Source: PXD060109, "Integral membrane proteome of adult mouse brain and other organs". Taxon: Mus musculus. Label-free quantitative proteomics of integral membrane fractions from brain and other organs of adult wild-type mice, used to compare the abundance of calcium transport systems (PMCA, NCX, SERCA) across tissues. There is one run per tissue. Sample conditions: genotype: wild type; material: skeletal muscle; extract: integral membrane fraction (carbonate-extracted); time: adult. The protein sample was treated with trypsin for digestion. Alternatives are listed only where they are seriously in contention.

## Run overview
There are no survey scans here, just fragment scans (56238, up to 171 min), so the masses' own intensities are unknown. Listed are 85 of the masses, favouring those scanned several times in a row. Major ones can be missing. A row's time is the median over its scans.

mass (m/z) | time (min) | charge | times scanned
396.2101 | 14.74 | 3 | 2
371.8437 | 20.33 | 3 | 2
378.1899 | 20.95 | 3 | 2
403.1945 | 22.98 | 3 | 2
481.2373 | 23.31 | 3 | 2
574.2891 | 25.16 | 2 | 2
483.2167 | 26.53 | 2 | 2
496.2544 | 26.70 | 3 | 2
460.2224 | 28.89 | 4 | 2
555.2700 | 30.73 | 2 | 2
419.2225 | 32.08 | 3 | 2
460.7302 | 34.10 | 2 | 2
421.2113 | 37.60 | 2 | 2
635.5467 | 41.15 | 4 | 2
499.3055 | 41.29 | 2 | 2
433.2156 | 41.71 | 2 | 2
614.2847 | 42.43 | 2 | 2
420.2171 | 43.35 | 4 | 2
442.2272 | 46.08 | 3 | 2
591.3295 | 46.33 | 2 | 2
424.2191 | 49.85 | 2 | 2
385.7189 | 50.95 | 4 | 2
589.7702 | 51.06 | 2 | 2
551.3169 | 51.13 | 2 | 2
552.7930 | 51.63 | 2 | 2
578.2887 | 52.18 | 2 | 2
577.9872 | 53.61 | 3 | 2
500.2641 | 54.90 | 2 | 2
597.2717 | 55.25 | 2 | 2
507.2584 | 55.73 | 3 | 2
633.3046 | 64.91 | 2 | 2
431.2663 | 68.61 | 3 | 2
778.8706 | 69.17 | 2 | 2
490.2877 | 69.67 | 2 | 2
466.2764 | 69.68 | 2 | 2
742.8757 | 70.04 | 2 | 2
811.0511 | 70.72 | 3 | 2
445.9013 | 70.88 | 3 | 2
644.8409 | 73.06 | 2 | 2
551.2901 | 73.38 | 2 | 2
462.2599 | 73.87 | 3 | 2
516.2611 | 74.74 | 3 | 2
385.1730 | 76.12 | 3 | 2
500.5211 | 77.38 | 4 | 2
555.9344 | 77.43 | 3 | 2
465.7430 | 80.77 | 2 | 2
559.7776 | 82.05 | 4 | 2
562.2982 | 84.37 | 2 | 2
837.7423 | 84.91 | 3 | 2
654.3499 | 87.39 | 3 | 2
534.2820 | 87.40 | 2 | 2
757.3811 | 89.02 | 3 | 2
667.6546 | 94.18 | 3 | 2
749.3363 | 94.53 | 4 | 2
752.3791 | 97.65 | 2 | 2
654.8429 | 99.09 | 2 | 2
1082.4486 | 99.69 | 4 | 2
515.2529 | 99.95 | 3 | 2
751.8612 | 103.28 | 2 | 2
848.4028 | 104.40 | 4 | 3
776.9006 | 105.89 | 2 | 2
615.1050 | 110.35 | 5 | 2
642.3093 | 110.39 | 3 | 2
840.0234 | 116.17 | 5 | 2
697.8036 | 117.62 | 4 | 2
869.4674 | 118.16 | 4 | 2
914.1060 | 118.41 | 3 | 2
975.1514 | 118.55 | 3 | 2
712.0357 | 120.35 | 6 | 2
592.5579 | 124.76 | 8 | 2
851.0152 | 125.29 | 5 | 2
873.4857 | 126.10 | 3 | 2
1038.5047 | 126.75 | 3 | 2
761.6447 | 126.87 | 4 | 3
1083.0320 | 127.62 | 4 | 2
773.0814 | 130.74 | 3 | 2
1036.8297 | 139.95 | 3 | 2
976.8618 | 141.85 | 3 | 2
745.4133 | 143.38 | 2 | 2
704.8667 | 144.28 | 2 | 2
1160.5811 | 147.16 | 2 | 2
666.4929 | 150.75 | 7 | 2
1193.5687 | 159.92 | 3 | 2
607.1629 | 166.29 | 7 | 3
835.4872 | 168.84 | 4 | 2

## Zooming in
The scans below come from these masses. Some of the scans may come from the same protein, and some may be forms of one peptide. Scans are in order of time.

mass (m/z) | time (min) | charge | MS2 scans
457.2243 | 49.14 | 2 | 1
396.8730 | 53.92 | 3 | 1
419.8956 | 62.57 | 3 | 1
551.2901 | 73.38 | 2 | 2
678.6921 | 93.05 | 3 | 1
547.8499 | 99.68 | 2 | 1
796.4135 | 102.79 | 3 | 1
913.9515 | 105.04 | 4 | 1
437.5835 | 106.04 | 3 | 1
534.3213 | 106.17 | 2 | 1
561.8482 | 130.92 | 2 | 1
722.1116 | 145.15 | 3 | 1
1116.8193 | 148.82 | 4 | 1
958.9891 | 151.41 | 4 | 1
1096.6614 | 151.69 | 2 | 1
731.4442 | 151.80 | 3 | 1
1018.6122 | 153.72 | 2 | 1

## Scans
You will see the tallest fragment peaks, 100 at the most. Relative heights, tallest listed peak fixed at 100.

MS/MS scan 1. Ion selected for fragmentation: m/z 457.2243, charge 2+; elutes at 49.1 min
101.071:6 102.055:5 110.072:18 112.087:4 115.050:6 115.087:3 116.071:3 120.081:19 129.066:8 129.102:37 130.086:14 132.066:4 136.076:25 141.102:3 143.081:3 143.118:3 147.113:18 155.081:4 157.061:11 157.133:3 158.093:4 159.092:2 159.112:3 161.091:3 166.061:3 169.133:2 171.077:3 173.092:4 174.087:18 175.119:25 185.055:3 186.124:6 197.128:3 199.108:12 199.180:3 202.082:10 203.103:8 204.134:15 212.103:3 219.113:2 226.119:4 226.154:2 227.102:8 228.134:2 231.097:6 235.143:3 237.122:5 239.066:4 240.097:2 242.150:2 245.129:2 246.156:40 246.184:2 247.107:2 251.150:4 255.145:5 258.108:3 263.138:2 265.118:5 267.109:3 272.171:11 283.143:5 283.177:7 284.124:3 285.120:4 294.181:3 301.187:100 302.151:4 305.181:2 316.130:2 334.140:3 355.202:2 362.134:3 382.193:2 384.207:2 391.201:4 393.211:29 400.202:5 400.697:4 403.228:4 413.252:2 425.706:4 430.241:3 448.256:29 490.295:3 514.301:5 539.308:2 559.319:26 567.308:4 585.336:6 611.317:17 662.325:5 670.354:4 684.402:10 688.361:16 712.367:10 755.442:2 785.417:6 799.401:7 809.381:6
Peak labels: 147.11 = y1+, 204.13 = y2+, 301.19 = y3+, 448.26 = y4+, 611.32 = y5+, 712.37 = y6+, 799.40 = y7+, 400.20 = y7++, 202.08 = b2+, 129.10 = y1-H2O+, 130.09 = y1-NH3+, 186.12 = y2-H2O+, 283.18 = y3-H2O+, 430.24 = y4-H2O+, 391.20 = y7-H2O++, 185.06 = b2-NH3+, 285.12 = b3-H2O+, 174.09 = a2+, 302.15 = int FPG, 120.08 = imm F, 136.08 = imm Y
Suggested sequence: NSTYFPGK - 99%
Source protein: Band 3 anion transport protein (Slc4a1, P04919)

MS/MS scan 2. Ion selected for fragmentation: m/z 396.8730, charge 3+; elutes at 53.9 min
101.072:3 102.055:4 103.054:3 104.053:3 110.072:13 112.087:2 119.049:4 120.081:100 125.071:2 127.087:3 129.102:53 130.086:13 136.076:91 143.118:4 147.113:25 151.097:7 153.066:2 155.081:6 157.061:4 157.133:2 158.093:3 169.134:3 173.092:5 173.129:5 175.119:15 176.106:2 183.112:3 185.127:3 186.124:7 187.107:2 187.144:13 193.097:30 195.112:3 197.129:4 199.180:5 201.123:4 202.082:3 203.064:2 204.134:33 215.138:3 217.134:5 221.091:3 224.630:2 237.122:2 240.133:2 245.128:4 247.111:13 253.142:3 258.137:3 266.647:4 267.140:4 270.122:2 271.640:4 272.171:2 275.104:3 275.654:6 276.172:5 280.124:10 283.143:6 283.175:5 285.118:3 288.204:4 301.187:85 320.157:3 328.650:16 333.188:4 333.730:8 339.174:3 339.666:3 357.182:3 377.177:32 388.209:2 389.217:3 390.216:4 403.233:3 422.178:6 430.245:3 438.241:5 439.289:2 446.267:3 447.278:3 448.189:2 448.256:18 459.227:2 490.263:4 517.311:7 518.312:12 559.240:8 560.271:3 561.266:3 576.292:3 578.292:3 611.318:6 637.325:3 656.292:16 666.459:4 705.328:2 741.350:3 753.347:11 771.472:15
Against scan 1, this peptide measures about 275.16 Da heavier. The peaks in common include that scan's y1+, y2+, y3+, y4+ and y5+.
Peak labels: 147.11 = y1+, 204.13 = y2+, 301.19 = y3+, 151.10 = y3++, 448.26 = y4+, 224.63 = y4++, 611.32 = y5+, 267.14 = y7+++, 276.17 = b2+, 390.22 = b3+, 578.29 = b5+, 741.35 = b6+, 129.10 = y1-H2O+, 130.09 = y1-NH3+, 186.12 = y2-H2O+, 187.11 = y2-NH3+, 283.18 = y3-H2O+, 430.25 = y4-H2O+, 561.27 = b5-NH3+, 127.09 = int PG-CO, 155.08 = int PG, 202.08 = int NS, 217.13 = int FP-CO, 245.13 = int FP, 120.08 = imm F, 136.08 = imm Y
Suggested sequence: FKNSTYFPGK - 99%
Source protein: Band 3 anion transport protein (Slc4a1, P04919)

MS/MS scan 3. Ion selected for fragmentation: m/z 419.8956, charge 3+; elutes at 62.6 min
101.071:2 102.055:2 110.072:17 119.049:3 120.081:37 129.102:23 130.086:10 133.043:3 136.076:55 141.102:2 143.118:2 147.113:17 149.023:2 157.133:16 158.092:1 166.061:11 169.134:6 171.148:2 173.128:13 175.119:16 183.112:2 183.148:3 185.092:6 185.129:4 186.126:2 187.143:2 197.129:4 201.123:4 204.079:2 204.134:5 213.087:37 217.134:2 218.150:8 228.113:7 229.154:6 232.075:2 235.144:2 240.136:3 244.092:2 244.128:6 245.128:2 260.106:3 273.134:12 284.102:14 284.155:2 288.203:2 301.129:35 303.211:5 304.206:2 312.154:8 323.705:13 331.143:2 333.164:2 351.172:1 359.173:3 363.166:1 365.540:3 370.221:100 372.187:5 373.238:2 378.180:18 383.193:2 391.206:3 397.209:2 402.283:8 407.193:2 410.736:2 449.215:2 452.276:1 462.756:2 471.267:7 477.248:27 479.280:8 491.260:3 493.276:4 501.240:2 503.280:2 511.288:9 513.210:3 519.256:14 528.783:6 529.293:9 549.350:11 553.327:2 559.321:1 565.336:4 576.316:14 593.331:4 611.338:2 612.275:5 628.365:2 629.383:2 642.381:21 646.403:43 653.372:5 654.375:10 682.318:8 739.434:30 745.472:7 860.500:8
Peak labels: 175.12 = y1+, 303.21 = y2+, 402.28 = y3+, 549.35 = y4+, 646.40 = y5+, 323.71 = y5++, 745.47 = y6+, 373.24 = y6++, 860.50 = y7+, 479.28 = y8++, 365.54 = y9+++, 301.13 = b2+, 513.21 = b4+, 612.28 = b5+, 158.09 = y1-NH3+, 629.38 = y5-NH3+, 273.13 = a2+, 312.15 = int PDV, 449.22 = int HPDV, 110.07 = imm H, 120.08 = imm F, 136.08 = imm Y
Suggested sequence: YHPDVPFVKR - 99%
Source protein: Band 3 anion transport protein (Slc4a1, P04919)
Probable co-eluting peptide: KDAGFYVVC[Carbamidomethyl]AK (3+, m/z 419.88): 147.11 = y1+, 218.15 = y2+, 244.13 = b2+, 372.19 = b4+, 378.18 = y3+, 477.25 = y4+, 519.26 = b5+, 576.32 = y5+, 682.32 = b6+

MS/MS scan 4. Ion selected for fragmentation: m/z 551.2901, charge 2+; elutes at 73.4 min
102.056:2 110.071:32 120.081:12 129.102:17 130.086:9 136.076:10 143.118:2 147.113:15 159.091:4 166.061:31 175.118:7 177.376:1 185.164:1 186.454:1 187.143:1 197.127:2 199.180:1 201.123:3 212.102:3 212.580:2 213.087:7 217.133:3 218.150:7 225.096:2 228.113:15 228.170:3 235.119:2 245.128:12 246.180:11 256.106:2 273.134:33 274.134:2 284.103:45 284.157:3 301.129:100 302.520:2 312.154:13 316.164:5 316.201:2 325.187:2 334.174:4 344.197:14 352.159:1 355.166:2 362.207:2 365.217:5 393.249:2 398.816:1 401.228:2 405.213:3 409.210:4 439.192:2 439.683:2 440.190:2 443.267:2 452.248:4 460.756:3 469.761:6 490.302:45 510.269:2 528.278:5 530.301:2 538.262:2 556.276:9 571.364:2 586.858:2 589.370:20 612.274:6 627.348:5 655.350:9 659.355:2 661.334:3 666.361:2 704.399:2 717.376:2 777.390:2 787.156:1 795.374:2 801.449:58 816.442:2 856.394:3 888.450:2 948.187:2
Against scan 3, this peptide measures about 156.10 Da lighter. Recurring here: scan 3's b2+ and b5+. Moved by the same mass: scan 3's y2+ to 147.11 (y1+ here), y3+ to 246.18 (y2+ here), y4+ to 393.25 (y3+ here), y5+ to 490.30 (y4+ here), y6+ to 589.37 (y5+ here).
Peak labels: 147.11 = y1+, 246.18 = y2+, 393.25 = y3+, 490.30 = y4+, 589.37 = y5+, 704.40 = y6+, 801.45 = y7+, 401.23 = y7++, 469.76 = y8++, 301.13 = b2+, 612.27 = b5+, 355.17 = b6++, 856.39 = b7+, 129.10 = y1-H2O+, 130.09 = y1-NH3+, 228.17 = y2-H2O+, 460.76 = y8-H2O++, 273.13 = a2+, 197.13 = int VP, 213.09 = int PD, 217.13 = int PF-CO, 235.12 = int HP, 245.13 = int PF, 312.15 = int PDV, 344.20 = int VPF, 409.21 = int PDVP, 443.27 = int VPFV, 556.28 = int PDVPF, 110.07 = imm H, 120.08 = imm F, 136.08 = imm Y
Suggested sequence: YHPDVPFVK - 99%
Source protein: Band 3 anion transport protein (Slc4a1, P04919)

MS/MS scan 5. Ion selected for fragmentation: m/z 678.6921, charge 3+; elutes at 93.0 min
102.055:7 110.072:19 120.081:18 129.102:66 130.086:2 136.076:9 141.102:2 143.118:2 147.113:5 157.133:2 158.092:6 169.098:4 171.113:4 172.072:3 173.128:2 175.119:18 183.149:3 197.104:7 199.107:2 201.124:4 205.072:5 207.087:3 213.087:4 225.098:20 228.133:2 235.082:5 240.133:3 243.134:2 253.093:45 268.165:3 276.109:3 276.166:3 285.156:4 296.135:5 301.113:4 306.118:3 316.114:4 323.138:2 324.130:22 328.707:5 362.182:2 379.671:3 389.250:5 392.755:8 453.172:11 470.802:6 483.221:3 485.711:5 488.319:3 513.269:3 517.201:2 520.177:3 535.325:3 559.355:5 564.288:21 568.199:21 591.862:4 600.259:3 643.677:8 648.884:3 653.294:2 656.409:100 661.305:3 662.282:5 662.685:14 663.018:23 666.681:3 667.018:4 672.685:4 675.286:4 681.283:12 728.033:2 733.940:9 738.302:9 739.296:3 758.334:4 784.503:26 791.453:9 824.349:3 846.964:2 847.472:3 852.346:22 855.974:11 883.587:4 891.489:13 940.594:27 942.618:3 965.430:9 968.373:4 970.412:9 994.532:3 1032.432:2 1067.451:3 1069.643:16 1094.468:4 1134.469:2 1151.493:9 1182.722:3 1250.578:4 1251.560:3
Peak labels: 175.12 = y1+, 276.17 = y2+, 389.25 = y3+, 488.32 = y4+, 559.36 = y5+, 656.41 = y6+, 328.71 = y6++, 784.50 = y7+, 392.76 = y7++, 940.59 = y9+, 470.80 = y9++, 1069.64 = y10+, 535.33 = y10++, 1182.72 = y11+, 591.86 = y11++, 648.88 = y12++, 733.94 = y14++, 791.45 = y15++, 855.97 = y16++, 891.49 = y17++, 253.09 = b2+, 324.13 = b3+, 453.17 = b4+, 568.20 = b5+, 681.28 = b6+, 738.30 = b7+, 852.35 = b8+, 965.43 = b9+, 483.22 = b9++, 1094.47 = b10+, 1151.49 = b11+, 1250.58 = b12+, 158.09 = y1-NH3+, 846.96 = y16-H2O++, 235.08 = b2-H2O+, 306.12 = b3-H2O+, 1134.47 = b11-NH3+, 225.10 = a2+, 296.14 = a3+, 824.35 = a8+, 672.69 = parent-H2O+++, 141.10 = int PA-CO, 143.12 = int LG-CO, 169.10 = int PA, 171.11 = int LG, 172.07 = int GN, 228.13 = int NL, 243.13 = int LE, 268.17 = int PAV, 285.16 = int LGN, 316.11 = int AED, 102.06 = imm E, 110.07 = imm H, 847.47 = y16-H2O++ 13C
Suggested sequence: [Formyl]-SHAEDLGNLEGVKPAVLTR - 70%; else S[Formyl]HAEDLGNLEGVKPAVLTR - 20%; else none of these - 10%
Source protein: Band 3 anion transport protein (Slc4a1, P04919)

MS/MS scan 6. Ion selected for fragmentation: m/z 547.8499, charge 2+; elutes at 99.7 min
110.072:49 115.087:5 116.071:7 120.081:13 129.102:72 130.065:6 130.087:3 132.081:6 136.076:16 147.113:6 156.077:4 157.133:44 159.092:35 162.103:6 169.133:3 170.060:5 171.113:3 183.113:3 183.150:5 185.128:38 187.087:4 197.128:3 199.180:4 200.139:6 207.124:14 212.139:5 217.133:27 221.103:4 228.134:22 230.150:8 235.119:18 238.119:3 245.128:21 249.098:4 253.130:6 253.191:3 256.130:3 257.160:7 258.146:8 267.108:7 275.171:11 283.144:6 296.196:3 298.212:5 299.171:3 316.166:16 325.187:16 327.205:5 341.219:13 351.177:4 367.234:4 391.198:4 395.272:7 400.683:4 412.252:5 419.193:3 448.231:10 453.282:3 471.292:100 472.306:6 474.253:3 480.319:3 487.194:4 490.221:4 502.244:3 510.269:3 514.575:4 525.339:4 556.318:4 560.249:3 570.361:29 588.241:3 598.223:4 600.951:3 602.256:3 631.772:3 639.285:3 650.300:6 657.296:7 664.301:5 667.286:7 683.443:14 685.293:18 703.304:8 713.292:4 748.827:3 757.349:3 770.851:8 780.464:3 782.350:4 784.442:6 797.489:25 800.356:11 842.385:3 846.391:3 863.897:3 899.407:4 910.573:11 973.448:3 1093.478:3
Peak labels: 147.11 = y1+, 275.17 = y2+, 471.29 = y4+, 570.36 = y5+, 683.44 = y6+, 797.49 = y7+, 910.57 = y8+, 185.13 = b2+, 298.21 = b3+, 412.25 = b4+, 525.34 = b5+, 129.10 = y1-H2O+, 130.09 = y1-NH3+, 257.16 = y2-H2O+, 258.15 = y2-NH3+, 453.28 = y4-H2O+, 780.46 = y7-NH3+, 157.13 = a2+, 296.20 = int VPV, 325.19 = int PVQ, 327.21 = int NLV, 341.22 = int LLN
Suggested sequence: ALLNLVPVQK - 99%
Source protein: Band 3 anion transport protein (Slc4a1, P04919)

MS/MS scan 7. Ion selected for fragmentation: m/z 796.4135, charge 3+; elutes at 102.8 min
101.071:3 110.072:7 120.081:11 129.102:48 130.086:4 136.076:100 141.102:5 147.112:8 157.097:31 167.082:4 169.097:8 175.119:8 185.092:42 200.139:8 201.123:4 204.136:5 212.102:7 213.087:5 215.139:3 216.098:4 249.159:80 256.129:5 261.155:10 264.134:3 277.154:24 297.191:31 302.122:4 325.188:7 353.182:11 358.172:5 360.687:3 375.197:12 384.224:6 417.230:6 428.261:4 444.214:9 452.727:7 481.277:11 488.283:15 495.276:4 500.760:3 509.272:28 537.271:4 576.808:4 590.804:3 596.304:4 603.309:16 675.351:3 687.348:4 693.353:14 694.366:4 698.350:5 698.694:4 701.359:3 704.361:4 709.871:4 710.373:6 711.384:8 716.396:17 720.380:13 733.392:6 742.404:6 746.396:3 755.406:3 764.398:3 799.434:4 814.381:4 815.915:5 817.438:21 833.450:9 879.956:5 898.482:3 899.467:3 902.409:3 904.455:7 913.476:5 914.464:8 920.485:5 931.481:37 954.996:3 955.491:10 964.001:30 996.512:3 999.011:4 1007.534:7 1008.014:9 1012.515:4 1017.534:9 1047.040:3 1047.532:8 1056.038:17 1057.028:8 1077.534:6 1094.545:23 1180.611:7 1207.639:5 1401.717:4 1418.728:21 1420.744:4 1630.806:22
Peak labels: 147.11 = y1+, 204.14 = y2+, 261.16 = y3+, 375.20 = y4+, 488.28 = y5+, 603.31 = y6+, 716.40 = y7+, 817.44 = y8+, 931.48 = y9+, 1094.55 = y10+, 1207.64 = y11+, 1418.73 = y13+, 709.87 = y13++, 1630.81 = y15+, 815.92 = y15++, 879.96 = y16++, 964.00 = y18++, 1007.53 = y19++, 1056.04 = y20++, 704.36 = y20+++, 277.15 = b2+, 1180.61 = b11+, 590.80 = b11++, 129.10 = y1-H2O+, 130.09 = y1-NH3+, 358.17 = y4-NH3+, 799.43 = y8-H2O+, 913.48 = y9-H2O+, 914.46 = y9-NH3+, 1077.53 = y10-NH3+, 1401.72 = y13-NH3+, 701.36 = y13-NH3++, 955.00 = y18-H2O++, 955.49 = y18-NH3++, 999.01 = y19-NH3++, 1047.04 = y20-H2O++, 1047.53 = y20-NH3++, 249.16 = a2+, 141.10 = int PA-CO, 157.10 = int PS-CO, 167.08 = int PS-H2O, 169.10 = int PA, 185.09 = int PS, 200.14 = int AK, 212.10 = int PN, 213.09 = int PD, 215.14 = int TL, 216.10 = int NT, 256.13 = int SPA, 297.19 = int PAK, 325.19 = int PNL, 353.18 = int PSPA, 384.22 = int SPAK, 481.28 = int PSPAK, 509.27 = int PAKPD, 537.27 = int PDPNL, 136.08 = imm Y, 710.37 = y13++ 13C
Suggested sequence: YLPSPAKPDPNLYNTLDLNGGK - 99%
Source protein: Band 3 anion transport protein (Slc4a1, P04919)

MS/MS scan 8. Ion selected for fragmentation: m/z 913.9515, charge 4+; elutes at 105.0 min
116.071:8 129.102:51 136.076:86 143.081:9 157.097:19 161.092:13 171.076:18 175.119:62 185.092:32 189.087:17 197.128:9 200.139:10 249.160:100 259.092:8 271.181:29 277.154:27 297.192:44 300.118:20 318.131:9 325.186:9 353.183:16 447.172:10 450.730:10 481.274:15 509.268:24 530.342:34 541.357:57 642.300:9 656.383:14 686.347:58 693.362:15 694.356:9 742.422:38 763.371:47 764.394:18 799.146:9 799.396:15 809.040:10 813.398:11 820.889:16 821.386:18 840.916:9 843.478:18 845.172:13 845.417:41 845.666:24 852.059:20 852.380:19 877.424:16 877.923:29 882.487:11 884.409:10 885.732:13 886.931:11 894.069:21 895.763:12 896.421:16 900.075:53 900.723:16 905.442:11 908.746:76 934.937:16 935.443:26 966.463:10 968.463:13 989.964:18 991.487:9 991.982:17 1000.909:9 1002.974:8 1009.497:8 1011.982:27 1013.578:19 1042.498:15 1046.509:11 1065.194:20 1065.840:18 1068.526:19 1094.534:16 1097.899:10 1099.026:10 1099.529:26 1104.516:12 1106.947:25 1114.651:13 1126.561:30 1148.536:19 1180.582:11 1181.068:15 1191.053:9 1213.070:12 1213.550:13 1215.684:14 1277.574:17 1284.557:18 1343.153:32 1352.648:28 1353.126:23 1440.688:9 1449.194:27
Peak labels: 175.12 = y1+, 541.36 = y4+, 271.18 = y4++, 656.38 = y5+, 450.73 = y7++, 642.30 = y12++, 763.37 = y15++, 820.89 = y16++, 877.42 = y17++, 934.94 = y18++, 991.49 = y19++, 1099.03 = y21++, 277.15 = b2+, 249.16 = a2+, 297.19 = int PAK, 325.19 = int PNL, 353.18 = int PSPA, 481.27 = int PSPAK, 509.27 = int PAKPD, 136.08 = imm Y, 821.39 = y16++ 13C, 877.92 = y17++ 13C, 935.44 = y18++ 13C, 991.98 = y19++ 13C
Suggested sequence: YLPSPAKPDPNLYNTLDLN[Deamidated]GGKGGPGDEDDPLRR - 90%
Source protein: Band 3 anion transport protein (Slc4a1, P04919)

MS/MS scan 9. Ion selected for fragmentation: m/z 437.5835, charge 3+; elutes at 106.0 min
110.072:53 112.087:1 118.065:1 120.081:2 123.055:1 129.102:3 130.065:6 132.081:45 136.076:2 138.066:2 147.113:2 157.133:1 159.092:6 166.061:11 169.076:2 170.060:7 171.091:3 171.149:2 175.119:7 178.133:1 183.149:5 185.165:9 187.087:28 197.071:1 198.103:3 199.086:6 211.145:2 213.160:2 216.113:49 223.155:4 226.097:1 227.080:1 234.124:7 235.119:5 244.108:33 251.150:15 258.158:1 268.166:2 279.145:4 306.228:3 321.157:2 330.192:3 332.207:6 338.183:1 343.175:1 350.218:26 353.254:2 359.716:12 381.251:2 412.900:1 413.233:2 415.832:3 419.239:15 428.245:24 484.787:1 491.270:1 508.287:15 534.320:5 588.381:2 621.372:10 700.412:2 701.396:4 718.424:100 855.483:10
Peak labels: 175.12 = y1+, 338.18 = y2+, 508.29 = y4+, 621.37 = y5+, 718.42 = y6+, 359.72 = y6++, 855.48 = y7+, 428.25 = y7++, 484.79 = y8++, 534.32 = y9++, 244.11 = b2+, 343.18 = b3+, 321.16 = y2-NH3+, 701.40 = y6-NH3+, 226.10 = b2-H2O+, 216.11 = a2+, 183.15 = int PL-CO, 185.17 = int VI-CO, 211.15 = int PL, 213.16 = int VI, 223.16 = int IH-CO, 235.12 = int HP, 251.15 = int IH, 268.17 = int PLG, 350.22 = int VIH, 381.25 = int PLGL, 110.07 = imm H, 112.09 = imm R-NH3, 136.08 = imm Y, 159.09 = imm W
Suggested sequence: GWVIHPLGLYR - 98%
Source protein: Band 3 anion transport protein (Slc4a1, P04919)

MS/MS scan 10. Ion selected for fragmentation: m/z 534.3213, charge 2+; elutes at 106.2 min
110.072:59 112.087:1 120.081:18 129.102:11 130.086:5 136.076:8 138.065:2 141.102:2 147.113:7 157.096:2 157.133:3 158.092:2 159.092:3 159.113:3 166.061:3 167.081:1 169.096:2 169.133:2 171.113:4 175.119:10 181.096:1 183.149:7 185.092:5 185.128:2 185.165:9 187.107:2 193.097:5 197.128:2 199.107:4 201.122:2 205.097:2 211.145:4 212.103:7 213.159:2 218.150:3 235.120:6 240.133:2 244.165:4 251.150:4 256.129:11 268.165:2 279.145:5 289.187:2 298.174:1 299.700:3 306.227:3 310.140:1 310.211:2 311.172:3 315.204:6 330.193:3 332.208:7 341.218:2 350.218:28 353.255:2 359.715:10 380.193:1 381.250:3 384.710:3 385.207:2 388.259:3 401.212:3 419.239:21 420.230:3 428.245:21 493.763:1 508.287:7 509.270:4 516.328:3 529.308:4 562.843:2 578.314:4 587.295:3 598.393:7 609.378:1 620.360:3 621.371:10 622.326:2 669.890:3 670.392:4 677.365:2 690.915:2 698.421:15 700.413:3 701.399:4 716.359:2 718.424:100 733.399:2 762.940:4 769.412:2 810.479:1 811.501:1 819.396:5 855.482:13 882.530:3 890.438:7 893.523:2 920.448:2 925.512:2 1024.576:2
Against scan 9, this peptide measures about 243.10 Da lighter. Recurring here: that scan's y1+, y4+, y5+, y6+, y6++, y7+ and y7++.
Peak labels: 175.12 = y1+, 508.29 = y4+, 621.37 = y5+, 718.42 = y6+, 359.72 = y6++, 855.48 = y7+, 428.25 = y7++, 213.16 = b2+, 350.22 = b3+, 893.52 = b8+, 158.09 = y1-NH3+, 701.40 = y6-NH3+, 332.21 = b3-H2O+, 185.17 = a2+, 171.11 = int LG, 183.15 = int PL-CO, 211.15 = int PL, 235.12 = int HP, 251.15 = int IH, 268.17 = int PLG, 381.25 = int PLGL, 110.07 = imm H, 112.09 = imm R-NH3, 136.08 = imm Y
Suggested sequence: VIHPLGLYR - 99%
Source protein: Band 3 anion transport protein (Slc4a1, P04919)

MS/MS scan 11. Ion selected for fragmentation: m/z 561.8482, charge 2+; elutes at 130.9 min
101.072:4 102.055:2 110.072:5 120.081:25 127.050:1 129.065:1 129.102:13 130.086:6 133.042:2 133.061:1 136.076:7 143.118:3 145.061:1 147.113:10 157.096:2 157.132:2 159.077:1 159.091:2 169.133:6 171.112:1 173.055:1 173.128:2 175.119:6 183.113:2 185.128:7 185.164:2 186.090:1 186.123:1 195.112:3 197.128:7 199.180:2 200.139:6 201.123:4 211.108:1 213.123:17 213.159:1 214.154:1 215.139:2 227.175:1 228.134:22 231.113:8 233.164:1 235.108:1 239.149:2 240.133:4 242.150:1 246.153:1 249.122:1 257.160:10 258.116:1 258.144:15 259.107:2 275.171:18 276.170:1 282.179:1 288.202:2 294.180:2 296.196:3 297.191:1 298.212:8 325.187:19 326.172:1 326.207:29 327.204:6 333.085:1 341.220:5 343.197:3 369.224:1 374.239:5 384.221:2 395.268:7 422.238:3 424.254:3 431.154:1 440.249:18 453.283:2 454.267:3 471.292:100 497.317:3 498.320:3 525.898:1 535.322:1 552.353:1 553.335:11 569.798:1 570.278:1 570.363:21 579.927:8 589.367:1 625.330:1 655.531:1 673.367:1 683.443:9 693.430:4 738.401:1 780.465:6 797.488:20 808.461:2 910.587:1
Compared with scan 6, the neutral mass is about 28.00 Da heavier. The peaks in common include that scan's y1+, y2+, y4+, y5+, y6+ and y7+. Moved by the same mass: that scan's b2+ to 213.12, b3+ to 326.21, b4+ to 440.25, b5+ to 553.34.
Peak labels: 147.11 = y1+, 275.17 = y2+, 374.24 = y3+, 471.29 = y4+, 570.36 = y5+, 683.44 = y6+, 797.49 = y7+, 213.12 = b2+, 326.21 = b3+, 440.25 = b4+, 553.34 = b5+, 129.10 = y1-H2O+, 130.09 = y1-NH3+, 257.16 = y2-H2O+, 258.14 = y2-NH3+, 453.28 = y4-H2O+, 454.27 = y4-NH3+, 780.47 = y7-NH3+, 195.11 = b2-H2O+, 422.24 = b4-H2O+, 535.32 = b5-H2O+, 185.13 = a2+, 298.21 = a3+, 169.13 = int VP-CO, 185.16 = int LV-CO, 197.13 = int VP, 199.18 = int LL-CO, 200.14 = int LN-CO, 213.16 = int LV, 227.18 = int LL, 228.13 = int LN, 296.20 = int VPV, 325.19 = int PVQ, 327.20 = int NLV, 341.22 = int LLN, 424.25 = int NLVP, 101.07 = imm Q
Suggested sequence: [Formyl]-ALLNLVPVQK - 90%
Source protein: Band 3 anion transport protein (Slc4a1, P04919)

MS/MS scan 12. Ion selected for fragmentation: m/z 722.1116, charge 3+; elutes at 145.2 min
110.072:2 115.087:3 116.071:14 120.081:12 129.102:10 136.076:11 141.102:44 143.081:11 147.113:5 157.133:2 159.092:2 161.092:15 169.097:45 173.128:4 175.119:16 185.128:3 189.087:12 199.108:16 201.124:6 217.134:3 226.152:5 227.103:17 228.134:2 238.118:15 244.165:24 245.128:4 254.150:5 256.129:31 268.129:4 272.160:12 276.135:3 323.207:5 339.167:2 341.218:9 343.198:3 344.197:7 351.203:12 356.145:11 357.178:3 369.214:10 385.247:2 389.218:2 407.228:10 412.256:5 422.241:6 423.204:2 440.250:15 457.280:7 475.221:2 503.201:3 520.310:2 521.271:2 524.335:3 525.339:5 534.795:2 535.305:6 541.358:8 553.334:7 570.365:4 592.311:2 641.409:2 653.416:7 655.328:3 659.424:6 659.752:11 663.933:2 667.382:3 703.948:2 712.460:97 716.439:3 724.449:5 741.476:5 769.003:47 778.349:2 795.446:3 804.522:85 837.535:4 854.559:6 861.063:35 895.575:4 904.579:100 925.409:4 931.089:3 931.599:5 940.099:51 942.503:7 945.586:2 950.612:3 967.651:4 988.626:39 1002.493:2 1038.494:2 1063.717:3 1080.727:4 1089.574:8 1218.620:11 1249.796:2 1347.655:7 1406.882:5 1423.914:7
Peak labels: 175.12 = y1+, 541.36 = y4+, 741.48 = y6+, 854.56 = y7+, 1080.73 = y9+, 663.93 = y11++, 1423.91 = y12+, 712.46 = y12++, 769.00 = y13++, 804.52 = y14++, 861.06 = y15++, 904.58 = y16++, 940.10 = y17++, 988.63 = y18++, 659.42 = y18+++, 189.09 = b2+, 357.18 = b4+, 524.34 = y4-NH3+, 724.45 = y6-NH3+, 837.54 = y7-NH3+, 950.61 = y8-NH3+, 1406.88 = y12-NH3+, 703.95 = y12-NH3++, 895.58 = y16-H2O++, 931.09 = y17-H2O++, 268.13 = b3-H2O+, 339.17 = b4-H2O+, 161.09 = a2+, 716.44 = parent-NH3+++, 141.10 = int PA-CO, 157.13 = int LA-CO, 169.10 = int PA, 173.13 = int SL-CO, 185.13 = int LA, 199.11 = int TP, 201.12 = int SL, 217.13 = int PF-CO, 238.12 = int PAS-H2O, 245.13 = int PF, 254.15 = int ASL-H2O, 256.13 = int PAS, 272.16 = int ASL, 343.20 = int ASLA, 344.20 = int PFV, 369.21 = int PASL, 385.25 = int SLAL, 440.25 = int PASLA, 457.28 = int LPFV, 553.33 = int PASLAL, 570.37 = int PFVLI, 120.08 = imm F, 659.75 = y18+++ 13C, 931.60 = y17-H2O++ 13C
Suggested sequence: STPASLALPFVLILTVPLRR - 99%
Source protein: Band 3 anion transport protein (Slc4a1, P04919)

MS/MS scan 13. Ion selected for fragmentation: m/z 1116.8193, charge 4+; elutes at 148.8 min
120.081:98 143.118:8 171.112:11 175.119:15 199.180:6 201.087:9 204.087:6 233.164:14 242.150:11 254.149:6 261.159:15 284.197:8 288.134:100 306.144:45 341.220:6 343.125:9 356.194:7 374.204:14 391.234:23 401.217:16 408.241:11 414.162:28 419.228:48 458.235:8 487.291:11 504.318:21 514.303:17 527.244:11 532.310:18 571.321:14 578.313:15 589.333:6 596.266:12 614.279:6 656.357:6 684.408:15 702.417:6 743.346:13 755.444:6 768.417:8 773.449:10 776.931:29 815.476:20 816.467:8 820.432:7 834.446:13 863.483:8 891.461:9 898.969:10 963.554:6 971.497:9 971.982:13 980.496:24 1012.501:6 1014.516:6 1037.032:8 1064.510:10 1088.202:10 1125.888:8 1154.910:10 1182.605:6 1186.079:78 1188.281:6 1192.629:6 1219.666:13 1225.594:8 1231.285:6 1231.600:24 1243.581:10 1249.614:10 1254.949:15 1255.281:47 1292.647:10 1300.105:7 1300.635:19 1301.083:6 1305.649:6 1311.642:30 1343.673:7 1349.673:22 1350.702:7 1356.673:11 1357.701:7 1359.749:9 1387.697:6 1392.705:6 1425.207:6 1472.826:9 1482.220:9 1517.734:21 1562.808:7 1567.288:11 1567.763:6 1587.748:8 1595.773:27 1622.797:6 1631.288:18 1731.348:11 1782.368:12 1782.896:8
Peak labels: 175.12 = y1+, 815.48 = y6+, 408.24 = y6++, 578.31 = y9++, 656.36 = y10++, 776.93 = y12++, 834.45 = y13++, 898.97 = y14++, 980.50 = y15++, 1037.03 = y16++, 1186.08 = y18++, 1243.58 = y19++, 1300.11 = y20++, 1356.67 = y21++, 1425.21 = y22++, 1482.22 = y23++, 1517.73 = y24++, 1567.29 = y25++, 1595.77 = y26++, 1631.29 = y27++, 1731.35 = y29++, 1188.28 = y30+++, 1231.29 = y31+++, 1254.95 = y32+++, 1292.65 = y33+++, 1311.64 = y34+++, 306.14 = b3+, 419.23 = b4+, 532.31 = b5+, 589.33 = b6+, 702.42 = b7+, 773.45 = b8+, 768.42 = y12-NH3++, 971.50 = y15-H2O++, 971.98 = y15-NH3++, 1622.80 = y27-NH3++, 288.13 = b3-H2O+, 401.22 = b4-H2O+, 514.30 = b5-H2O+, 571.32 = b6-H2O+, 684.41 = b7-H2O+, 755.44 = b8-H2O+, 391.23 = a4+, 504.32 = a5+, 143.12 = int LG-CO, 171.11 = int LG, 201.09 = int AE, 233.16 = int FL-CO, 242.15 = int QI, 261.16 = int FL, 284.20 = int LLG, 341.22 = int LAGV, 120.08 = imm F, 1255.28 = y32+++ 13C
Suggested sequence: GTFLLGLAETSLAGVANHLLDC[Trioxidation]FIYEDQIRPQDREELLR - 85%; else none of these - 15%
Source protein: Band 3 anion transport protein (Slc4a1, P04919)

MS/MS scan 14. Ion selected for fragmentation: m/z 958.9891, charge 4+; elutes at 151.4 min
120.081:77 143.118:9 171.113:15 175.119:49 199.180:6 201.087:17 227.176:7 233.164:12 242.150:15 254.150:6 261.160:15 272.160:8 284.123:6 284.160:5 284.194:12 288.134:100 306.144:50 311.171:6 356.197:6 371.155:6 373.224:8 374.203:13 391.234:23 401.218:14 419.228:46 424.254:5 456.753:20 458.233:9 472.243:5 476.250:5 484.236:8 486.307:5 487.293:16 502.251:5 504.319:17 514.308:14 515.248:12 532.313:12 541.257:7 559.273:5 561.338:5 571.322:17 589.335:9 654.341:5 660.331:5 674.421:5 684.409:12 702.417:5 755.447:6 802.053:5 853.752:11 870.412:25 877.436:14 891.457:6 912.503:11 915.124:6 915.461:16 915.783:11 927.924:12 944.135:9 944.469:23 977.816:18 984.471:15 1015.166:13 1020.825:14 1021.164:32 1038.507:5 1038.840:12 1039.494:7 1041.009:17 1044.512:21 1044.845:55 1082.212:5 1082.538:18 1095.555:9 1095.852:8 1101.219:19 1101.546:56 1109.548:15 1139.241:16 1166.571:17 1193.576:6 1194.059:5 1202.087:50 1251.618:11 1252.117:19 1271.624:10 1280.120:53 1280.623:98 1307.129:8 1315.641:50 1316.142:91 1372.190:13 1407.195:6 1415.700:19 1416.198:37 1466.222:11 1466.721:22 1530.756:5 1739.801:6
Compared with scan 13, this peptide measures about 631.32 Da lighter. Shared peaks include that scan's b3+, b4+, b5+, b6+, b7+ and y1+. Moved by the same mass, divided by the ion's charge: that scan's y18++ to 870.41 (y13++ here), y19++ to 927.92 (y14++ here), y21++ to 1041.01 (y16++ here), y22++ to 1109.55 (y17++ here), y23++ to 1166.57 (y18++ here).
Peak labels: 175.12 = y1+, 912.50 = y7+, 456.75 = y7++, 660.33 = y10++, 1739.80 = y13+, 870.41 = y13++, 927.92 = y14++, 984.47 = y15++, 1041.01 = y16++, 1109.55 = y17++, 1166.57 = y18++, 1202.09 = y19++, 1251.62 = y20++, 1280.12 = y21++, 853.75 = y21+++, 1315.64 = y22++, 877.44 = y22+++, 1372.19 = y23++, 915.12 = y23+++, 1415.70 = y24++, 944.14 = y24+++, 1466.22 = y25++, 977.82 = y25+++, 1530.76 = y26++, 1020.83 = y26+++, 1044.51 = y27+++, 1082.21 = y28+++, 1101.22 = y29+++, 306.14 = b3+, 419.23 = b4+, 532.31 = b5+, 589.34 = b6+, 702.42 = b7+, 1139.24 = b31+++, 654.34 = y5-NH3+, 1193.58 = y19-NH3++, 1271.62 = y21-NH3++, 1307.13 = y22-NH3++, 1407.20 = y24-NH3++, 288.13 = b3-H2O+, 401.22 = b4-H2O+, 514.31 = b5-H2O+, 571.32 = b6-H2O+, 684.41 = b7-H2O+, 755.45 = b8-H2O+, 391.23 = a4+, 504.32 = a5+, 561.34 = a6+, 674.42 = a7+, 143.12 = int LG-CO, 171.11 = int LG, 199.18 = int LL-CO, 201.09 = int AE, 227.18 = int LL, 233.16 = int FL-CO, 242.15 = int QI, 254.15 = int SLA-H2O, 261.16 = int FL, 272.16 = int SLA, 284.19 = int LLG, 120.08 = imm F, 915.46 = y23+++ 13C, 944.47 = y24+++ 13C, 1021.16 = y26+++ 13C, 1044.85 = y27+++ 13C, 1082.54 = y28+++ 13C, 1101.55 = y29+++ 13C, 1252.12 = y20++ 13C, 1280.62 = y21++ 13C, 1316.14 = y22++ 13C, 1416.20 = y24++ 13C, 1466.72 = y25++ 13C
Suggested sequence: GTFLLGLAETSLAGVANHLLDC[Carbamidomethyl]FIYEDQIRPQDR - 99%
Source protein: Band 3 anion transport protein (Slc4a1, P04919)

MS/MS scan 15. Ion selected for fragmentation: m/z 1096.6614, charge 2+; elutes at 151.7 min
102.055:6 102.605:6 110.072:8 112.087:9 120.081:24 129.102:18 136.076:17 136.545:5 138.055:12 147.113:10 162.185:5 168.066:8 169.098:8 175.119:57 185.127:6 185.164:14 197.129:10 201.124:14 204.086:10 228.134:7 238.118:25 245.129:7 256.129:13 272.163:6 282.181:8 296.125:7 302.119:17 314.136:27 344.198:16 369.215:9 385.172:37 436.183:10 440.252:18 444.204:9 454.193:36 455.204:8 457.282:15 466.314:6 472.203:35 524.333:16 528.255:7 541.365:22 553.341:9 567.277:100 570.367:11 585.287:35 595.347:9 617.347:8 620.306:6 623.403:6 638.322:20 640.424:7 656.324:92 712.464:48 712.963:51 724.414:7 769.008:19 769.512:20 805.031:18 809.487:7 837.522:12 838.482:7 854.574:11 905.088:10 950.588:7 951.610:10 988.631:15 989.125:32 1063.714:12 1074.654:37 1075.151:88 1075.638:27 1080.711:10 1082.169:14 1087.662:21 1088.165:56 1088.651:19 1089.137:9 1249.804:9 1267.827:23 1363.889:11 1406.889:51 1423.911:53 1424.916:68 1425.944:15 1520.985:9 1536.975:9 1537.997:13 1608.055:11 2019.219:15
Compared with scan 12, the neutral mass is about 28.00 Da heavier. Shared peaks include that scan's y1+, y4+, y9+, y12+, y12++, y13++ and y18++. Moved by the same mass: that scan's b4+ to 385.17.
Peak labels: 175.12 = y1+, 541.37 = y4+, 640.42 = y5+, 1080.71 = y9+, 1423.91 = y12+, 712.46 = y12++, 1536.98 = y13+, 769.01 = y13++, 1608.06 = y14+, 988.63 = y18++, 314.14 = b3+, 385.17 = b4+, 472.20 = b5+, 585.29 = b6+, 656.32 = b7+, 524.33 = y4-NH3+, 623.40 = y5-NH3+, 837.52 = y7-NH3+, 1063.71 = y9-NH3+, 1406.89 = y12-NH3+, 296.13 = b3-H2O+, 454.19 = b5-H2O+, 567.28 = b6-H2O+, 638.32 = b7-H2O+, 1087.66 = parent-H2O++, 1088.17 = parent-NH3++, 169.10 = int PA, 185.13 = int LA, 197.13 = int VP, 201.12 = int SL, 238.12 = int PAS-H2O, 245.13 = int PF, 256.13 = int PAS, 282.18 = int ALP, 344.20 = int PFV, 369.22 = int PASL, 440.25 = int PASLA, 457.28 = int LPFV, 466.31 = int VPLR, 570.37 = int PFVLI, 112.09 = imm R-NH3, 120.08 = imm F, 712.96 = y12++ 13C, 769.51 = y13++ 13C, 989.13 = y18++ 13C, 1424.92 = y12+ 13C
Suggested sequence: [Formyl]-STPASLALPFVLILTVPLRR - 90%
Source protein: Band 3 anion transport protein (Slc4a1, P04919)

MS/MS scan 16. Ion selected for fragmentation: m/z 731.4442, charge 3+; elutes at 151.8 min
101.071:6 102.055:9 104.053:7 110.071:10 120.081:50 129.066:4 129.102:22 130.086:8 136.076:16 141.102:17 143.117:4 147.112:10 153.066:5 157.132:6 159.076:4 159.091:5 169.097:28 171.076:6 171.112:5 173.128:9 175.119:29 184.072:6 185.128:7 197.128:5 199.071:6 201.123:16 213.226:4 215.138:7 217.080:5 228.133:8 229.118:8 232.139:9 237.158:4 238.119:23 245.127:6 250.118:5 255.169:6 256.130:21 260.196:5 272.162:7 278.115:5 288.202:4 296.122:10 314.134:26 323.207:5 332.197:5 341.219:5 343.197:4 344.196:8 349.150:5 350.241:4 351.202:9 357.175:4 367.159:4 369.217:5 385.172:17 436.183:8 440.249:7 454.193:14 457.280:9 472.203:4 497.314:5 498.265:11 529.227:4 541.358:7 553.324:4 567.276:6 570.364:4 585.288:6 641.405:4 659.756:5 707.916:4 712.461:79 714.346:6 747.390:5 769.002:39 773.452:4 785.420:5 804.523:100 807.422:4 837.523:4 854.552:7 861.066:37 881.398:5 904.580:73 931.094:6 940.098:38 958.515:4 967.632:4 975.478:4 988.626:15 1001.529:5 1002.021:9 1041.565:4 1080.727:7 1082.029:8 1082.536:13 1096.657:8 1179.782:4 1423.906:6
Same neutral mass as scan 15, in a different charge state and at about the same time. Recurring here: that scan's b6+, y1+, y4+, y9+, y12+, y12++, y13++ and y18++.
Peak labels: 175.12 = y1+, 541.36 = y4+, 854.55 = y7+, 967.63 = y8+, 1080.73 = y9+, 1179.78 = y10+, 1423.91 = y12+, 712.46 = y12++, 769.00 = y13++, 804.52 = y14++, 861.07 = y15++, 904.58 = y16++, 940.10 = y17++, 988.63 = y18++, 217.08 = b2+, 314.13 = b3+, 385.17 = b4+, 472.20 = b5+, 585.29 = b6+, 837.52 = y7-NH3+, 931.09 = y17-H2O++, 199.07 = b2-H2O+, 296.12 = b3-H2O+, 367.16 = b4-H2O+, 454.19 = b5-H2O+, 567.28 = b6-H2O+, 357.18 = a4+, 1096.66 = parent++, 141.10 = int PA-CO, 157.13 = int LA-CO, 159.08 = int AS, 169.10 = int PA, 173.13 = int SL-CO, 185.13 = int LA, 197.13 = int VP, 201.12 = int SL, 215.14 = int LT, 238.12 = int PAS-H2O, 245.13 = int PF, 256.13 = int PAS, 272.16 = int ASL, 343.20 = int ASLA, 344.20 = int PFV, 440.25 = int PASLA, 457.28 = int LPFV, 570.36 = int PFVLI, 120.08 = imm F
Suggested sequence: [Formyl]-STPASLALPFVLILTVPLRR - 50%; else S[Formyl]TPASLALPFVLILTVPLRR - 25%; else ST[Formyl]PASLALPFVLILTVPLRR - 15%
Source protein: Band 3 anion transport protein (Slc4a1, P04919)

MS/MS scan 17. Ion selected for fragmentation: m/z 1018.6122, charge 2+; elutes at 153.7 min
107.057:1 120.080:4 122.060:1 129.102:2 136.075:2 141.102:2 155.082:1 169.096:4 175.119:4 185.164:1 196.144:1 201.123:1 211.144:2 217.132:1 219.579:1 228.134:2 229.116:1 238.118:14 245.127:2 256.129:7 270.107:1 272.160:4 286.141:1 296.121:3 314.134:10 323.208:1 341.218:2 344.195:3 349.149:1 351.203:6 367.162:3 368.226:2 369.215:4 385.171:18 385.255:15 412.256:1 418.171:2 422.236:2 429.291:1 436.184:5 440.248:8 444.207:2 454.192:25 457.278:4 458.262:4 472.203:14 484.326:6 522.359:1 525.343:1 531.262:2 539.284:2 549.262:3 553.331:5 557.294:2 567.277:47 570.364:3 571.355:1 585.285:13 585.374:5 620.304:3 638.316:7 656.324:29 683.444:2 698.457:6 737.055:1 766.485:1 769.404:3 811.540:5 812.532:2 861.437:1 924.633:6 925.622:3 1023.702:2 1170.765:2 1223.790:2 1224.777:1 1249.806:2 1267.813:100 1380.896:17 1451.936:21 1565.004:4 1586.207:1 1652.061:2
Against scan 15, the neutral mass is about 156.10 Da lighter. Shared peaks include that scan's b3+, b4+, b5+, b6+, b7+ and y1+. Moved by the same mass: scan 15's y5+ to 484.33 (y4+ here), y9+ to 924.63 (y8+ here), y12+ to 1267.81 (y11+ here), y13+ to 1380.90 (y12+ here), y14+ to 1451.94 (y13+ here).
Peak labels: 175.12 = y1+, 385.26 = y3+, 484.33 = y4+, 585.37 = y5+, 698.46 = y6+, 811.54 = y7+, 924.63 = y8+, 1023.70 = y9+, 1170.77 = y10+, 1267.81 = y11+, 1380.90 = y12+, 1451.94 = y13+, 1565.00 = y14+, 1652.06 = y15+, 314.13 = b3+, 385.17 = b4+, 472.20 = b5+, 585.29 = b6+, 656.32 = b7+, 769.40 = b8+, 368.23 = y3-NH3+, 1249.81 = y11-H2O+, 296.12 = b3-H2O+, 367.16 = b4-H2O+, 454.19 = b5-H2O+, 567.28 = b6-H2O+, 638.32 = b7-H2O+, 286.14 = a3+, 444.21 = a5+, 557.29 = a6+, 141.10 = int PA-CO, 169.10 = int PA, 201.12 = int SL, 211.14 = int LP, 217.13 = int PF-CO, 238.12 = int PAS-H2O, 245.13 = int PF, 256.13 = int PAS, 272.16 = int ASL, 344.20 = int PFV, 369.22 = int PASL, 440.25 = int PASLA, 457.28 = int LPFV, 553.33 = int PASLAL, 570.36 = int PFVLI, 683.44 = int PFVLIL, 120.08 = imm F
Suggested sequence: [Formyl]-STPASLALPFVLILTVPLR - 85%; else none of these - 15%
Source protein: Band 3 anion transport protein (Slc4a1, P04919)

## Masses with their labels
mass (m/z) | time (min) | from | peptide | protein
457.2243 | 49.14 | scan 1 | NSTYFPGK | Slc4a1
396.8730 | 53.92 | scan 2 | FKNSTYFPGK | Slc4a1
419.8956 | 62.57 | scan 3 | YHPDVPFVKR | Slc4a1
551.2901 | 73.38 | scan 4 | YHPDVPFVK | Slc4a1
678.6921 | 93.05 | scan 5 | [Formyl]-SHAEDLGNLEGVKPAVLTR (site uncertain) | Slc4a1
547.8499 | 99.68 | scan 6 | ALLNLVPVQK | Slc4a1
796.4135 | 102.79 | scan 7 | YLPSPAKPDPNLYNTLDLNGGK | Slc4a1
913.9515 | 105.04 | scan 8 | YLPSPAKPDPNLYNTLDLN[Deamidated]GGKGGPGDEDDPLRR | Slc4a1
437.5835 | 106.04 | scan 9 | GWVIHPLGLYR | Slc4a1
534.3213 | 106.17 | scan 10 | VIHPLGLYR | Slc4a1
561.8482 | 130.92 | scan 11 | [Formyl]-ALLNLVPVQK | Slc4a1
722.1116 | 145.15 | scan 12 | STPASLALPFVLILTVPLRR | Slc4a1
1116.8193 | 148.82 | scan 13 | GTFLLGLAETSLAGVANHLLDC[Trioxidation]FIYEDQIRPQDREELLR | Slc4a1
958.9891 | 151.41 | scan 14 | GTFLLGLAETSLAGVANHLLDC[Carbamidomethyl]FIYEDQIRPQDR | Slc4a1
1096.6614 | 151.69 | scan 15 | [Formyl]-STPASLALPFVLILTVPLRR | Slc4a1
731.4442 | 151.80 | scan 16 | [Formyl]-STPASLALPFVLILTVPLRR (site uncertain) | Slc4a1
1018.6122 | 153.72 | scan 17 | [Formyl]-STPASLALPFVLILTVPLR | Slc4a1

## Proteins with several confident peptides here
- Scans 1, 2, 3, 4, 5, 6, 7, 8, 9, 10, 11, 12, 13, 14, 15, 16 and 17: 14 peptides of Band 3 anion transport protein (Slc4a1, P04919). These scans cover residues 131-169, 176-194, 344-353, 360-393, 609-618, 665-675, 836-845 and 870-889 of its 929 residues.